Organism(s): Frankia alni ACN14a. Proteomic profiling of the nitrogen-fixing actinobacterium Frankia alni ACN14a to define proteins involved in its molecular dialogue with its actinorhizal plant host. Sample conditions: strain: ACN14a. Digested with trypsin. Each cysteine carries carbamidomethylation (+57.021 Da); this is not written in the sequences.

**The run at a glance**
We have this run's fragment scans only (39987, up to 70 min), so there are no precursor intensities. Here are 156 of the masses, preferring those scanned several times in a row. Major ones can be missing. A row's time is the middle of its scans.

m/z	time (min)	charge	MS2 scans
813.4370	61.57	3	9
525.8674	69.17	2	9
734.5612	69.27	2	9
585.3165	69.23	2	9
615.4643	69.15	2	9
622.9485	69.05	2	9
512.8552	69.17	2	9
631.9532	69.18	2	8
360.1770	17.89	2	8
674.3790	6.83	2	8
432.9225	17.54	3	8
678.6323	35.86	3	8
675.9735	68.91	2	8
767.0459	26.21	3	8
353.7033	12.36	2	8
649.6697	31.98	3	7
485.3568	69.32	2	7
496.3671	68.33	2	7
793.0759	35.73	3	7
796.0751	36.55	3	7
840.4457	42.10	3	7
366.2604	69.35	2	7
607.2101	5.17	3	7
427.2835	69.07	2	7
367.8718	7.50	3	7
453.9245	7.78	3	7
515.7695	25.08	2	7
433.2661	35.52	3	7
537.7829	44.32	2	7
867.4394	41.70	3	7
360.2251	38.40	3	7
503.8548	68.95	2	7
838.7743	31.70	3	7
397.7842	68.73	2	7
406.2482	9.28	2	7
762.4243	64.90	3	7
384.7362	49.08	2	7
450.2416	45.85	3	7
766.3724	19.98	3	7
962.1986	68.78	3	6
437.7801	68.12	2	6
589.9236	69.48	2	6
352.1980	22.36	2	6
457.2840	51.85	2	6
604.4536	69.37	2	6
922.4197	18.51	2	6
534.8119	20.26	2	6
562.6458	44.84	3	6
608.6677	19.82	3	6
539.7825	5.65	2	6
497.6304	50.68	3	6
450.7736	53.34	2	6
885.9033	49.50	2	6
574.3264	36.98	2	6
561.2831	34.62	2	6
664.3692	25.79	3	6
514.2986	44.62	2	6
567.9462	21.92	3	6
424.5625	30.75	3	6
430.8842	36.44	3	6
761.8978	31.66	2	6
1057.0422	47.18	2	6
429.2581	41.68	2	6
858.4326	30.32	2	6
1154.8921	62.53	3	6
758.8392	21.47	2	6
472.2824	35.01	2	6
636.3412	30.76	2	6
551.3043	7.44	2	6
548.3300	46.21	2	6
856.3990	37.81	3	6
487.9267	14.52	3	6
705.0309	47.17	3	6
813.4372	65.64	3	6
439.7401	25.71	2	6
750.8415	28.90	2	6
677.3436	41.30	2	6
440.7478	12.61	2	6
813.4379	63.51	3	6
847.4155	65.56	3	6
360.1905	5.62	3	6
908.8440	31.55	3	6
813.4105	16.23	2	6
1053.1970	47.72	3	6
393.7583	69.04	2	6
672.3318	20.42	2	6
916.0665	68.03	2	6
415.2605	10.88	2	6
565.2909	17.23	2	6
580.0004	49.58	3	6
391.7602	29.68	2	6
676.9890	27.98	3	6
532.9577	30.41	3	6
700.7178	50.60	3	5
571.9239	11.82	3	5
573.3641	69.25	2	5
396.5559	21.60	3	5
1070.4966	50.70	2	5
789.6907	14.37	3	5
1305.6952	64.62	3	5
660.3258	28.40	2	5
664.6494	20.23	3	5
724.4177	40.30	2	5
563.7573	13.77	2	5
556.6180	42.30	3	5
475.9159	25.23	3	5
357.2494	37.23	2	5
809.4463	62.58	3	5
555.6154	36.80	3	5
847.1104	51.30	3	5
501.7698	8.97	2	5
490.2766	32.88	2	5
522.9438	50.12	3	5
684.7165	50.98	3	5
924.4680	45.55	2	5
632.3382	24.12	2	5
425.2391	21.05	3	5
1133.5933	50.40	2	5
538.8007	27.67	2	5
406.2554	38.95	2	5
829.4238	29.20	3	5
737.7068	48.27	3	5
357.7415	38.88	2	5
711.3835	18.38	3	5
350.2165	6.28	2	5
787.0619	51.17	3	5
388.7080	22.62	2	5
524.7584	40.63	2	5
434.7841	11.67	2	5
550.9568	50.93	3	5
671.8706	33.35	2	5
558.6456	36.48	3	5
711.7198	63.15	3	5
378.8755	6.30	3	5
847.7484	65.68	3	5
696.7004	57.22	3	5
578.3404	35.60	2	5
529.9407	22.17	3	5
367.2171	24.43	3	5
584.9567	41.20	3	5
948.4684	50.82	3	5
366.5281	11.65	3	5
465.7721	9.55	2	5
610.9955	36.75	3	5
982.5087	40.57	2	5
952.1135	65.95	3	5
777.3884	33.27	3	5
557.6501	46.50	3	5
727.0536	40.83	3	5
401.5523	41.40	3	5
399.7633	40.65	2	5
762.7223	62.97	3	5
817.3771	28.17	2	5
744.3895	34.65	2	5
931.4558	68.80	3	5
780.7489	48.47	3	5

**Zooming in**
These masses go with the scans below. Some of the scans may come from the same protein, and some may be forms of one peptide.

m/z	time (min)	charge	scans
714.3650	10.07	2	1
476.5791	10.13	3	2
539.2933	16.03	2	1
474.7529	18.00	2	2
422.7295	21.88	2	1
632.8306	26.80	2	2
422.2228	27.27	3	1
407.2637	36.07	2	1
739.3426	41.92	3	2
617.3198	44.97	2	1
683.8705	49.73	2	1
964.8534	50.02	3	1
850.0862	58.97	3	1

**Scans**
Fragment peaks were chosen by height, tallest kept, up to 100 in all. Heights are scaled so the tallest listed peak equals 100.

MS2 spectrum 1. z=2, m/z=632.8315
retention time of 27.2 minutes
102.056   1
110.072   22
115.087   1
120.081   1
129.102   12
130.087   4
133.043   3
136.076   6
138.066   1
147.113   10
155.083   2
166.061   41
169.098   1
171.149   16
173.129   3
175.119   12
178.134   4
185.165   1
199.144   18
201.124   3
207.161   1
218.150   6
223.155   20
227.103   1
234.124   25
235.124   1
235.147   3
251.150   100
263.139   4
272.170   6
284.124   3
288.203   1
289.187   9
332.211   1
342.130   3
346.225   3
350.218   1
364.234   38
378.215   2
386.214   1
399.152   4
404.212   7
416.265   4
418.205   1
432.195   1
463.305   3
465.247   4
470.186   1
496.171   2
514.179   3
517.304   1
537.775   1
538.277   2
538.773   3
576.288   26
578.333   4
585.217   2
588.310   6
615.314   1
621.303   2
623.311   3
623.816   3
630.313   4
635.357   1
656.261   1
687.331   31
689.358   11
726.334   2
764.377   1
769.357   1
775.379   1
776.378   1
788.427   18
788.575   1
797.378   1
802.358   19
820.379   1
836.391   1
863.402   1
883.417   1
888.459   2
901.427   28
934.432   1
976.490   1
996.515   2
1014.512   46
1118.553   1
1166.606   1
Top hit: IHLVDGPEDAAK
Match confidence: very strong, 99%
Protein: 4-hydroxy-3-methylbut-2-enyl diphosphate reductase (ispH, Q0RCQ1)
Peaks accounted for: 102.056: immonium E | 110.072: immonium H | 129.102: y1-18 | 130.087: y1-17 | 147.113: y1 | 155.083: int GP | 201.124: y2-17 | 218.150: y2 | 223.155: a2 | 227.103: int PE | 251.150: b2 | 284.124: int GPE | 289.187: y3 | 342.130: int PED | 346.225: b3-18 | 350.218: int HLV | 364.234: b3 | 399.152: int DGPE | 404.212: y4 | 463.305: b4 | 465.247: int HLVD | 576.288: y11^2 | 578.333: b5 | 630.313: y6 | 635.357: b6 | 687.331: y7 | 802.358: y8 | 883.417: y9-18 | 901.427: y9 | 1014.512: y10 | 1118.553: b11

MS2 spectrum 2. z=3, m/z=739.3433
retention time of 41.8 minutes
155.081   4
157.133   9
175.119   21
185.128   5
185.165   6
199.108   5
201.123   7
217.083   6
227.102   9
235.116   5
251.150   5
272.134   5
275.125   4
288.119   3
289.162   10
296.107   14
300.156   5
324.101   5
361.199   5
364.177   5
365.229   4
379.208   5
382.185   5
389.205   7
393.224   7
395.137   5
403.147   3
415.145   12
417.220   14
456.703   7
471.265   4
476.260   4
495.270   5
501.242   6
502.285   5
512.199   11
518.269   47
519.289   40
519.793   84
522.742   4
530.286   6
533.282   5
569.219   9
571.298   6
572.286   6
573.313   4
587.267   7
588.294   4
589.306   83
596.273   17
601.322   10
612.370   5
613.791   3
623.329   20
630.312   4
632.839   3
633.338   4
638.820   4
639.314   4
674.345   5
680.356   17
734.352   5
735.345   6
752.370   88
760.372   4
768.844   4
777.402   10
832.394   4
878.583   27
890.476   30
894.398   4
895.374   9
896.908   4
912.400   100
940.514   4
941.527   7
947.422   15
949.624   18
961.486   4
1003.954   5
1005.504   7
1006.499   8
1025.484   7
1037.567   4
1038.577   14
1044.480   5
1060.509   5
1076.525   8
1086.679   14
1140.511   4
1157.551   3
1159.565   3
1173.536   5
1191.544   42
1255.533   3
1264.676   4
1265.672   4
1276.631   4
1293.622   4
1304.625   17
Top hit: FPHLQGPPSDDICYATQNR
Match confidence: very strong, 99%
Protein: 4-hydroxy-3-methylbut-2-enyl diphosphate reductase (ispH, Q0RCQ1)
Peaks accounted for: 155.081: int GP | 175.119: y1 | 251.150: int HL | 272.134: y2-17 | 289.162: y2 | 296.107: int CY-28 | 324.101: int CY | 364.177: b3-18 | 379.208: int HLQ | 382.185: b3 | 389.205: b7^2 | 395.137: int CYA | 415.145: int PSDD | 417.220: y3 | 456.703: y7^2 | 476.260: int PHLQ | 495.270: b4 | 501.242: y4-17 | 512.199: int PPSDD | 518.269: y4 | 533.282: int PHLQG | 571.298: y5-18 | 572.286: y5-17 | 587.267: b11-18^2 | 589.306: y5 | 596.273: b11^2 | 623.329: b5 | 680.356: b6 | 734.352: y6-18 | 735.345: y6-17 | 752.370: y6 | 760.372: b7-17 | 768.844: y13^2 | 777.402: b7 | 894.398: y7-18 | 895.374: y7-17 | 912.400: y7 | 961.486: b9 | 1025.484: y8 | 1076.525: b10 | 1140.511: y9 | 1173.536: b11-18 | 1191.544: b11 | 1255.533: y10 | 1276.631: a12 | 1304.625: b12

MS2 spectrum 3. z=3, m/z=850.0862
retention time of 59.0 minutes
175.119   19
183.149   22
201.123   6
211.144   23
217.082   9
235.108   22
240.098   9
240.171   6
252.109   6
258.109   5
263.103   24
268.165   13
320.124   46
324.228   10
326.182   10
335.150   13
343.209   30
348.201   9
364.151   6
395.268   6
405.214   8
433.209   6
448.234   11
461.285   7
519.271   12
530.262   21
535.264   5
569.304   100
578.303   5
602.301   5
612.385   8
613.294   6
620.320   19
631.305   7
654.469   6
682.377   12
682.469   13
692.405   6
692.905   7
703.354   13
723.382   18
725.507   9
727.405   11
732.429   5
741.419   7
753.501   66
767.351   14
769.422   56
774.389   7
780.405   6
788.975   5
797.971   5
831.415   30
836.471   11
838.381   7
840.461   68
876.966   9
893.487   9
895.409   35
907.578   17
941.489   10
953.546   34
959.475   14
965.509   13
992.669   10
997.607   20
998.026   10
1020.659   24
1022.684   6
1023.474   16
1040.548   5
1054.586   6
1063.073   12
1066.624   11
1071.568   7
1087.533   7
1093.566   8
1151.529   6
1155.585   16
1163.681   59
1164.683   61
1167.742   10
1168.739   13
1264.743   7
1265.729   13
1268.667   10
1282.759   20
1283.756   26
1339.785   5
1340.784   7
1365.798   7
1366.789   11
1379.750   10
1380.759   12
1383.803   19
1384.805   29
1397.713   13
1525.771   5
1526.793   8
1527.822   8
Top hit: DFGIPLHIFDIEQQGAM(ox)TAICR
Match confidence: very strong, 99%
Protein: Uridylate kinase (pyrH, Q0RBL9)
Peaks accounted for: 175.119: y1 | 235.108: a2 | 263.103: b2 | 268.165: int GIP | 320.124: b3 | 324.228: int IPL | 335.150: y2 | 348.201: int PLH | 405.214: a4 | 433.209: b4 | 448.234: y3 | 461.285: int IPLH | 519.271: y4 | 530.262: b5 | 620.320: y5 | 703.354: y6-64 | 723.382: int PLHIFD | 767.351: y6 | 774.389: y7-64 | 780.405: b7 | 831.415: y8-64 | 893.487: b8 | 895.409: y8 | 959.475: y9-64 | 1023.474: y9 | 1087.533: y10-64 | 1151.529: y10 | 1155.585: b10 | 1268.667: b11 | 1397.713: b12 | 1525.771: b13
Probable co-eluting peptide: IRVVTIAPGLFDTPLLASLPEPAR (3+, m/z 849.50): 343.209: y3 | 569.304: y5 | 753.501: b7 | 769.422: y7 | 840.461: y8 | 907.578: b9 | 953.546: y9 | 1020.659: b10 | 1066.624: y10 | 1163.681: y11 | 1282.759: b12 | 1379.750: y13 | 1383.803: b13

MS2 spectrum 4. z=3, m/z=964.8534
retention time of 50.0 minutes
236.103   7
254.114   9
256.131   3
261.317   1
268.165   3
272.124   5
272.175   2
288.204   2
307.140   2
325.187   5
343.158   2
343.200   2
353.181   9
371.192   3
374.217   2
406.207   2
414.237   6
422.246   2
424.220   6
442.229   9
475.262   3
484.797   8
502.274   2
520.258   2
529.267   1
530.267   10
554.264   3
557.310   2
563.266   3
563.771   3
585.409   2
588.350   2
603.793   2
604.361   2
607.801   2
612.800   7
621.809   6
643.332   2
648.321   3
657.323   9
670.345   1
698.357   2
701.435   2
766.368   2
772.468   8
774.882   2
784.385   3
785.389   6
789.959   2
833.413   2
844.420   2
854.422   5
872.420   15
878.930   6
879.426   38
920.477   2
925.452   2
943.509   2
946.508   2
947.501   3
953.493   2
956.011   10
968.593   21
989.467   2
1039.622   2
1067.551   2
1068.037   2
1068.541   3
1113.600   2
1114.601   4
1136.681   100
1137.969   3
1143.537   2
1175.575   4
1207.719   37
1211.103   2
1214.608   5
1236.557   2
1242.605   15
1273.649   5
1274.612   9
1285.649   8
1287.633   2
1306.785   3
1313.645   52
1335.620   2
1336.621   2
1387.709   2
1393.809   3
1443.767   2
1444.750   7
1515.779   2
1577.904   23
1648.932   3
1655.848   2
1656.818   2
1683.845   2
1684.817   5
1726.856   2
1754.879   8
Top hit: TRGSGAPASSPSSVAPSSVAPAPVALITGAAR picked at isotope +2
Match confidence: very strong, 99%
Protein: Probable oxidoreductase protein (FRAAL5875, Q0RDG9)
Peaks accounted for: 254.114: int SSP-18 | 256.131: int PAS | 268.165: int VAP | 272.124: int SSP | 343.158: int PASS | 343.200: int ITGA | 371.192: int PSSV | 374.217: y4 | 442.229: int PSSVA | 475.262: y5 | 484.797: y10^2 | 502.274: a6 | 530.267: b6 | 563.266: b13-18^2 | 563.771: b13-18^2 M+1 | 588.350: y6 | 604.361: y13^2 | 612.800: b14-18^2 | 621.809: b14^2 | 648.321: b15-18^2 | 657.323: b15^2 | 698.357: b8 | 701.435: y7 | 772.468: y8 | 785.389: b9 | 833.413: b19-18^2 | 854.422: b10-18 | 872.420: b10 | 968.593: y10 | 1039.622: y11 | 1136.681: y12 | 1143.537: b13 | 1207.719: y13 | 1214.608: a14 | 1242.605: b14 | 1285.649: a15 | 1306.785: y14 | 1313.645: b15 | 1393.809: y15 | 1577.904: y17 | 1648.932: y18 | 1683.845: b19 | 1754.879: b20

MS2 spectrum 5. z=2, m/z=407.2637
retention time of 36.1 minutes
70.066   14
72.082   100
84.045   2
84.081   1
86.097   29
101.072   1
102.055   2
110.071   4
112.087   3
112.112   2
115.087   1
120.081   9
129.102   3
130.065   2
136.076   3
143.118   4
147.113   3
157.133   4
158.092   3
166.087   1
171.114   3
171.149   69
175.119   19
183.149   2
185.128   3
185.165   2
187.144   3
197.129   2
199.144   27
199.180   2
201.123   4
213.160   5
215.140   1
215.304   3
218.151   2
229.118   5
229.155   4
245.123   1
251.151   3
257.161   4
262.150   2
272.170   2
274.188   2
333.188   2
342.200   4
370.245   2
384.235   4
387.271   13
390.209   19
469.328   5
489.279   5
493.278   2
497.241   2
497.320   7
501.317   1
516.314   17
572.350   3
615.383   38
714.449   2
Top hit: VVVELVR
Match confidence: very strong, 99%
Protein: Creatininase (FRAAL5874, Q0RDH0)
Peaks accounted for: 72.082: immonium V | 84.045: immonium E-18 | 86.097: immonium L/I | 102.055: immonium E | 112.087: immonium R-17 | 158.092: y1-17 | 171.149: a2 | 175.119: y1 | 185.165: int LV-28 | 199.144: b2 | 201.123: int VE-28 | 213.160: int LV | 229.118: int VE | 257.161: y2-17 | 274.188: y2 | 342.200: int VEL | 370.245: y3-17 | 387.271: y3 | 516.314: y4 | 615.383: y5 | 714.449: y6

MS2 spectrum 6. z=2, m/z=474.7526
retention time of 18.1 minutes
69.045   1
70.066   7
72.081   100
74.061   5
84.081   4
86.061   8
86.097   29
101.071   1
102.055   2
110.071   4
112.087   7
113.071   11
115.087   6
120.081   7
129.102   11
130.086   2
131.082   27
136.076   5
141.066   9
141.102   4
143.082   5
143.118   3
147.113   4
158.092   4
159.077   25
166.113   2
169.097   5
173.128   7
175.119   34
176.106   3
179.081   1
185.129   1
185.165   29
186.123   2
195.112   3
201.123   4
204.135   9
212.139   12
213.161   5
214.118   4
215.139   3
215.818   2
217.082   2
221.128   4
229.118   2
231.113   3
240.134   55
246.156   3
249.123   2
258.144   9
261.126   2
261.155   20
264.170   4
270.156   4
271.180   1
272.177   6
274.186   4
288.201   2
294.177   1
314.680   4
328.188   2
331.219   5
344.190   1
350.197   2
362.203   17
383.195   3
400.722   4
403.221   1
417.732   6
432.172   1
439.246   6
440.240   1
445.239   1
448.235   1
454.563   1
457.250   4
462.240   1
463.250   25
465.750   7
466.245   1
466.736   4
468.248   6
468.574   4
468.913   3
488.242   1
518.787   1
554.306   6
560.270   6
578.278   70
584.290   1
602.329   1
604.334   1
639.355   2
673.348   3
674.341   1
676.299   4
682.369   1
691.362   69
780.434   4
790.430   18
Top hit: GTVIDTTGGK
Match confidence: very strong, 99%
Protein: Uridylate kinase (pyrH, Q0RBL9)
Peaks accounted for: 72.081: immonium V | 74.061: immonium T | 84.081: immonium K-17 | 86.097: immonium L/I | 129.102: y1-18 | 130.086: y1-17 | 131.082: a2 | 141.066: b2-18 | 147.113: y1 | 159.077: b2 | 173.128: int TV-28 | 185.165: int VI-28 | 186.123: y2-18 | 201.123: int TV | 204.135: y2 | 213.161: int VI | 217.082: int DT | 229.118: int ID | 240.134: b3-18 | 258.144: b3 | 261.155: y3 | 328.188: int VID | 344.190: y4-18 | 362.203: y4 | 445.239: y5-18 | 463.250: y5 | 465.750: precursor-18^2 | 466.245: precursor-17^2 | 468.248: b5-18 | 560.270: y6-18 | 578.278: y6 | 673.348: y7-18 | 674.341: y7-17 | 691.362: y7 | 790.430: y8

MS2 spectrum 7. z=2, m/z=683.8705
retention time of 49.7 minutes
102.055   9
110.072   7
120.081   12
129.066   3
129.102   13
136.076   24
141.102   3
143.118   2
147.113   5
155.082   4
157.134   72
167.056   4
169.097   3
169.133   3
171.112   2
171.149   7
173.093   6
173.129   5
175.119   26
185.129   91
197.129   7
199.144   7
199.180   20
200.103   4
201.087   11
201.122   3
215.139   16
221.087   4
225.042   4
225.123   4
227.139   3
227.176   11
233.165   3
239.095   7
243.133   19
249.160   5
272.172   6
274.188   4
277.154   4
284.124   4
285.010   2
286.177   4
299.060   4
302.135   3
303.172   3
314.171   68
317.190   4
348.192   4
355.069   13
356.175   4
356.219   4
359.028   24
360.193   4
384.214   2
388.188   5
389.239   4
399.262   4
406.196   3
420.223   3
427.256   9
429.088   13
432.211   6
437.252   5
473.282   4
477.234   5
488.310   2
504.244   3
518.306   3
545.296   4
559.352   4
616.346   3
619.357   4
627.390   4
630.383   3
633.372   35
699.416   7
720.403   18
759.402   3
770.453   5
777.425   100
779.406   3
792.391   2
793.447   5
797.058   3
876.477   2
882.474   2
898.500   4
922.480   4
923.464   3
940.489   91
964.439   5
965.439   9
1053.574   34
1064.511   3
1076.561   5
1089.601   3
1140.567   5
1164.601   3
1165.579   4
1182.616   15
Top hit: ALELYGSPVYVR
Match confidence: very strong, 99%
Protein: 4-hydroxy-3-methylbut-2-enyl diphosphate reductase (ispH, Q0RCQ1)
Peaks accounted for: 102.055: immonium E | 136.076: immonium Y | 157.134: a2 | 169.133: int PV-28 | 175.119: y1 | 185.129: b2 | 197.129: int PV | 215.139: int LE-28 | 225.123: int LE-18 | 243.133: int LE | 249.160: int LY-28 | 274.188: y2 | 277.154: int LY | 286.177: a3 | 314.171: b3 | 356.219: int LEL | 360.193: int PVY | 388.188: int ELY-18 | 399.262: a4 | 406.196: int ELY | 420.223: y3-17 | 427.256: b4 | 437.252: y3 | 518.306: y4-18 | 616.346: y5-17 | 633.372: y5 | 720.403: y6 | 777.425: y7 | 922.480: y8-18 | 923.464: y8-17 | 940.489: y8 | 1053.574: y9 | 1164.601: y10-18 | 1182.616: y10

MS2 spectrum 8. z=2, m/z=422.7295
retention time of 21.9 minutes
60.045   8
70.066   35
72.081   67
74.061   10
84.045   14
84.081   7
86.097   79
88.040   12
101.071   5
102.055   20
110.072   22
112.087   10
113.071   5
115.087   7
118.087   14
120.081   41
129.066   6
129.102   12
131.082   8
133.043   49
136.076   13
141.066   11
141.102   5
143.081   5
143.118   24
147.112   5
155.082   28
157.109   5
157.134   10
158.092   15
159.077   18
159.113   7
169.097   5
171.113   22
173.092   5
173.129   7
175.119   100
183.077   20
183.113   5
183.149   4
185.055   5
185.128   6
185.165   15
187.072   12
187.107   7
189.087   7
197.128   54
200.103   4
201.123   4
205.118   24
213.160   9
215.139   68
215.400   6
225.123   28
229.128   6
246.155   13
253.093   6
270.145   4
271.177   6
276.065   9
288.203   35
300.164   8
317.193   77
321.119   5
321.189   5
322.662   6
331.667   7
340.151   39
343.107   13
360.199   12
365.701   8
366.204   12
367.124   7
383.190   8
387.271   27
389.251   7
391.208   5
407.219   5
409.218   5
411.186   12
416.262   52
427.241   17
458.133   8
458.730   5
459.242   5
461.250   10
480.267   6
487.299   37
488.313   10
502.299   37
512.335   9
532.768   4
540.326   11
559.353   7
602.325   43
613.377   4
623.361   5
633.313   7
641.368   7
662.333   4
Top hit: ELDAVAAR
Match confidence: very strong, 99%
Protein: Probable oxidoreductase protein (FRAAL5875, Q0RDG9)
Peaks accounted for: 72.081: immonium V | 84.045: immonium E-18 | 86.097: immonium L/I | 88.040: immonium D | 102.055: a1 | 112.087: immonium R-17 | 115.087: int AA-28 | 143.081: int AA | 143.118: int AV-28 | 157.109: y1-18 | 158.092: y1-17 | 159.077: int DA-28 | 171.113: int AV | 175.119: y1 | 187.072: int DA | 215.139: a2 | 225.123: b2-18 | 229.128: y2-17 | 246.155: y2 | 300.164: y3-17 | 317.193: y3 | 340.151: b3-18 | 411.186: b4-18 | 416.262: y4 | 487.299: y5 | 602.325: y6

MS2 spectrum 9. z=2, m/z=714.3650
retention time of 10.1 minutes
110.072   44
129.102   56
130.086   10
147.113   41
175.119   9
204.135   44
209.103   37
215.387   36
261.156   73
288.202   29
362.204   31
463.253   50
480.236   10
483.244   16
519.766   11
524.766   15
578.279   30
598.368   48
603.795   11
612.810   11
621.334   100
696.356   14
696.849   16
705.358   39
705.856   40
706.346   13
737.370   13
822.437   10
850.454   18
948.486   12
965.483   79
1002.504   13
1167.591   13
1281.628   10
Relative to scan 6, this peptide measures about 479.22 Da heavier. The peaks in common include scan 6's y1, y2, y3, y4, y5 and y6. Shifted by that mass: scan 6's b3 to 737.370 (b7 here).
Top hit: GEHRGTVIDTTGGK
Match confidence: very strong, 99%
Protein: Uridylate kinase (pyrH, Q0RBL9)
Peaks accounted for: 110.072: immonium H | 129.102: y1-18 | 130.086: y1-17 | 147.113: y1 | 204.135: y2 | 261.156: y3 | 362.204: y4 | 463.253: y5 | 480.236: b4 | 483.244: b9^2 | 524.766: b10-18^2 | 578.279: y6 | 603.795: b12-18^2 | 621.334: y12^2 | 705.358: precursor-18^2 | 705.856: precursor-17^2 | 737.370: b7 | 850.454: b8 | 965.483: b9 | 1281.628: b13

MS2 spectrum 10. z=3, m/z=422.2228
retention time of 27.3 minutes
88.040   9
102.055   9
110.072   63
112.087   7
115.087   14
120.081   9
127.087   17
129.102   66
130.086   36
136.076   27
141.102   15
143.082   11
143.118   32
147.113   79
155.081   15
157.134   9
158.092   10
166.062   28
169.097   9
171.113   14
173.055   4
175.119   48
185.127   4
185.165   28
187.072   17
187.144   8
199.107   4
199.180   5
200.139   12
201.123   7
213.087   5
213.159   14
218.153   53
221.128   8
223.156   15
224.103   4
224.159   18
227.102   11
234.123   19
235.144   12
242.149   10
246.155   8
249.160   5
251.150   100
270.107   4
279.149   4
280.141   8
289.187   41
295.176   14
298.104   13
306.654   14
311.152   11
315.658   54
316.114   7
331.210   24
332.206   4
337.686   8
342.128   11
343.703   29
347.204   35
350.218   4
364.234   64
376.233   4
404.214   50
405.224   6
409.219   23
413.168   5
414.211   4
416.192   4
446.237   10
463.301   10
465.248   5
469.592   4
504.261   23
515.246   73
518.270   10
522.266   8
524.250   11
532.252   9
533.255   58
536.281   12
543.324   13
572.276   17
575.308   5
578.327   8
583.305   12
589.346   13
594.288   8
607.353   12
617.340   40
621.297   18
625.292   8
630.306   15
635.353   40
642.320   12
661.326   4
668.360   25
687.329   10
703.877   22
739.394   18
Same neutral mass as scan 1, at another charge and at about the same time. Shared peaks include that scan's b5, b6, y1, y2, y3, y4, y6 and y7.
Top hit: IHLVDGPEDAAK
Match confidence: very strong, 99%
Protein: 4-hydroxy-3-methylbut-2-enyl diphosphate reductase (ispH, Q0RCQ1)
Peaks accounted for: 88.040: immonium D | 102.055: immonium E | 110.072: immonium H | 115.087: int AA-28 | 127.087: int GP-28 | 129.102: y1-18 | 130.086: y1-17 | 143.082: int AA | 147.113: y1 | 155.081: int GP | 173.055: int DG | 185.165: int LV-28 | 187.072: int DA | 199.107: int PE-28 | 200.139: y2-18 | 201.123: y2-17 | 213.159: int LV | 218.153: y2 | 223.156: a2 | 227.102: int PE | 251.150: b2 | 270.107: int DGP | 289.187: y3 | 298.104: int EDA-18 | 306.654: y6-18^2 | 315.658: y6^2 | 316.114: int EDA | 342.128: int PED | 350.218: int HLV | 364.234: b3 | 404.214: y4 | 413.168: int PEDA | 463.301: b4 | 465.248: int HLVD | 515.246: y5-18 | 533.255: y5 | 578.327: b5 | 607.353: a6 | 617.340: b6-18 | 630.306: y6 | 635.353: b6 | 687.329: y7

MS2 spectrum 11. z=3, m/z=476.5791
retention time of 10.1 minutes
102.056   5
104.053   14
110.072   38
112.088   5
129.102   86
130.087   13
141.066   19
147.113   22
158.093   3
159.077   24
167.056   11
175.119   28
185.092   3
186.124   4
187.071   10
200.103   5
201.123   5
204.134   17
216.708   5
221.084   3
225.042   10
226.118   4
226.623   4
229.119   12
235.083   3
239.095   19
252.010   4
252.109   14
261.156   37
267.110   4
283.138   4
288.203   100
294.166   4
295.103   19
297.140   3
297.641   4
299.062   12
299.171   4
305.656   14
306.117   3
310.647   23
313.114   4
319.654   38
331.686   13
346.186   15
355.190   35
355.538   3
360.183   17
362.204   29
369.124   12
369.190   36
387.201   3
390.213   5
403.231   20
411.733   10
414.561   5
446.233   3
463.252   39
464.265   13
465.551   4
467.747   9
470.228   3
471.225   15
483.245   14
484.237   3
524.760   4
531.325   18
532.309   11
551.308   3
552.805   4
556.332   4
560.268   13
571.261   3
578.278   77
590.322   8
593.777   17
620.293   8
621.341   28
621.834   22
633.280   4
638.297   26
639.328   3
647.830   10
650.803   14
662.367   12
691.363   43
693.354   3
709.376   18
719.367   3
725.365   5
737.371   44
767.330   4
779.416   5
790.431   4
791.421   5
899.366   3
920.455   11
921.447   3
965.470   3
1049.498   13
The same neutral mass as scan 9, in a different charge state and at about the same time. Shared peaks include scan 9's b7, b9^2, y1, y2, y3, y4, y5 and y6.
Top hit: GEHRGTVIDTTGGK
Match confidence: very strong, 99%
Protein: Uridylate kinase (pyrH, Q0RBL9)
Peaks accounted for: 102.056: immonium E | 110.072: immonium H | 112.088: immonium R-17 | 129.102: y1-18 | 130.087: y1-17 | 147.113: y1 | 159.077: a2 | 186.124: y2-18 | 187.071: b2 | 201.123: int TV | 204.134: y2 | 229.119: int ID | 261.156: y3 | 267.110: int EH | 294.166: int HR | 306.117: b3-18 | 310.647: b6-18^2 | 319.654: b6^2 | 346.186: y7^2 | 360.183: b7-18^2 | 362.204: y4 | 369.190: b7^2 | 414.561: y12^3 | 463.252: y5 | 483.245: b9^2 | 524.760: b10-18^2 | 552.805: y11^2 | 560.268: y6-18 | 578.278: y6 | 620.293: b6-18 | 638.297: b6 | 691.363: y7 | 709.376: a7 | 737.371: b7 | 790.431: y8 | 1049.498: b10-17
Probable co-eluting peptide: KNHEEEMKDLR (3+, m/z 476.90): 175.119: y1 | 288.203: y2 | 403.231: y3 | 531.325: y4 | 662.367: y5 | 767.330: b6 | 920.455: y7

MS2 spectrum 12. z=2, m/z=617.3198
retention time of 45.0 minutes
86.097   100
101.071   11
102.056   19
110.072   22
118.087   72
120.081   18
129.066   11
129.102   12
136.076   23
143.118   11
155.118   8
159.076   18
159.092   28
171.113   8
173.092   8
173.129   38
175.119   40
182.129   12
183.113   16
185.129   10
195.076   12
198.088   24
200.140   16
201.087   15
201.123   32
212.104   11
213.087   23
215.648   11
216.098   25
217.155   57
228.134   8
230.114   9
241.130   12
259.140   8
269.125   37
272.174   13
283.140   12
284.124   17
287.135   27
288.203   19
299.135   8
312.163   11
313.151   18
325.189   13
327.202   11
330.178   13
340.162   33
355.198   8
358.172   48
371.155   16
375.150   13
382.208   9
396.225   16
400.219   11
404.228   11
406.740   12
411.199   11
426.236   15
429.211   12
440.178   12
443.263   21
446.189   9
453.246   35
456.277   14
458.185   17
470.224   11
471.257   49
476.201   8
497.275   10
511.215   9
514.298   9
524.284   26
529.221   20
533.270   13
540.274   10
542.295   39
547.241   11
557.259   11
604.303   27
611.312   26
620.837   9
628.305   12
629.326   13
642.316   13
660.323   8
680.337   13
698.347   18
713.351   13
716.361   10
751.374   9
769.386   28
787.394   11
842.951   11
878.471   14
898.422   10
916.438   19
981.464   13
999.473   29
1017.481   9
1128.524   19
Top hit: AGSAALASSAETVV
Match confidence: very strong, 99%
Protein: Uridylate kinase (pyrH, Q0RBL9)
Peaks accounted for: 86.097: immonium L/I | 101.071: a2 | 102.056: immonium E | 118.087: y1 | 129.066: b2 | 159.076: int SA | 173.092: int AE-28 | 173.129: int TV-28 | 183.113: int TV-18 | 185.129: int AL | 198.088: b3-18 | 201.087: int AE | 201.123: int TV | 212.104: int SAA-18 | 216.098: b3 | 217.155: y2 | 230.114: int SAA | 259.140: a4 | 269.125: b4-18 | 287.135: b4 | 327.202: int AALA | 330.178: a5 | 340.162: b5-18 | 358.172: b5 | 375.150: int SSAE | 443.263: a6 | 453.246: b6-18 | 471.257: b6 | 514.298: a7 | 524.284: b7-18 | 542.295: b7 | 611.312: b8-18 | 629.326: b8 | 698.347: b9-18 | 716.361: b9 | 769.386: b10-18 | 787.394: b10 | 898.422: b11-18 | 916.438: b11 | 999.473: b12-18 | 1017.481: b12

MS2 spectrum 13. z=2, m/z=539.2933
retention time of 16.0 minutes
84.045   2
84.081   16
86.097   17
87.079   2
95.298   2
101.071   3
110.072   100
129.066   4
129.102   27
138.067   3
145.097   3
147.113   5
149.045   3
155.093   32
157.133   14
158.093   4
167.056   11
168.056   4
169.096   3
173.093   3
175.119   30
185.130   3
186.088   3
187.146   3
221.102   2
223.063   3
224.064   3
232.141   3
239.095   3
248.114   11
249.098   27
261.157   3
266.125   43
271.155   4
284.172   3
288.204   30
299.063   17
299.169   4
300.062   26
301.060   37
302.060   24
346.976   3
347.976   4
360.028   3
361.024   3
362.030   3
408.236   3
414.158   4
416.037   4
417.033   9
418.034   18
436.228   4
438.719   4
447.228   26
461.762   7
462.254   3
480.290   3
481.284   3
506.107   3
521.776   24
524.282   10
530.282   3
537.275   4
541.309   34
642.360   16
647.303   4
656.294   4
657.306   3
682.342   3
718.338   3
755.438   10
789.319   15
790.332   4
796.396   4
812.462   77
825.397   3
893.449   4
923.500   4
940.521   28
Top hit: HQGLTPPTAR
Match confidence: very strong, 99%
Protein: Creatininase (FRAAL5874, Q0RDH0)
Peaks accounted for: 84.045: immonium Q-17 | 86.097: immonium L/I | 101.071: immonium Q | 110.072: immonium H | 145.097: int TA-28 | 158.093: y1-17 | 173.093: int TA | 175.119: y1 | 186.088: int QG | 248.114: b2-18 | 249.098: b2-17 | 266.125: b2 | 271.155: y5^2 | 299.169: int QGL | 408.236: a4 | 436.228: b4 | 461.762: y9-18^2 | 462.254: y9-17^2 | 524.282: y5-17 | 530.282: precursor-18^2 | 537.275: b5 | 541.309: y5 | 642.360: y6 | 755.438: y7 | 812.462: y8 | 923.500: y9-17 | 940.521: y9

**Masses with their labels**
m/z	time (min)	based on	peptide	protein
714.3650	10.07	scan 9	GEHRGTVIDTTGGK	pyrH
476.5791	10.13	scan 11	GEHRGTVIDTTGGK	pyrH
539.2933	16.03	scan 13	HQGLTPPTAR	Creatininase (Q0RDH0)
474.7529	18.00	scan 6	GTVIDTTGGK	pyrH
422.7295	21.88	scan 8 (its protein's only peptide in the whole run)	ELDAVAAR	Probable oxidoreductase protein (Q0RDG9) (rests on one peptide)
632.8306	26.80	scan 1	IHLVDGPEDAAK	ispH
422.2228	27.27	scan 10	IHLVDGPEDAAK	ispH
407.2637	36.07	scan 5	VVVELVR	Creatininase (Q0RDH0)
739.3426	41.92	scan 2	FPHLQGPPSDDICYATQNR	ispH
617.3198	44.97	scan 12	AGSAALASSAETVV	pyrH
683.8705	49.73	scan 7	ALELYGSPVYVR	ispH
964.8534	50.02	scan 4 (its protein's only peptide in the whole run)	TRGSGAPASSPSSVAPSSVAPAPVALITGAAR picked at isotope +2	Probable oxidoreductase protein (Q0RDG9) (rests on one peptide)
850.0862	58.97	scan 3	DFGIPLHIFDIEQQGAM(ox)TAICR	pyrH

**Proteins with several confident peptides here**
- Scans 1, 2, 7 and 10: 3 peptides of 4-hydroxy-3-methylbut-2-enyl diphosphate reductase (ispH, Q0RCQ1). These scans cover residues 49-60, 162-173 and 206-224 of its 344 residues.
- Scans 3, 6, 9, 11 and 12: 4 peptides of Uridylate kinase (pyrH, Q0RBL9). These scans cover residues 207-256 of its 256 residues.
- Scans 4 and 8: 2 peptides of Probable oxidoreductase protein (FRAAL5875, Q0RDG9). These scans cover residues 2-33 and 72-79 of its 278 residues.
- Scans 5 and 13: 2 peptides of Creatininase (FRAAL5874, Q0RDH0). These scans cover residues 68-74 and 212-221 of its 227 residues.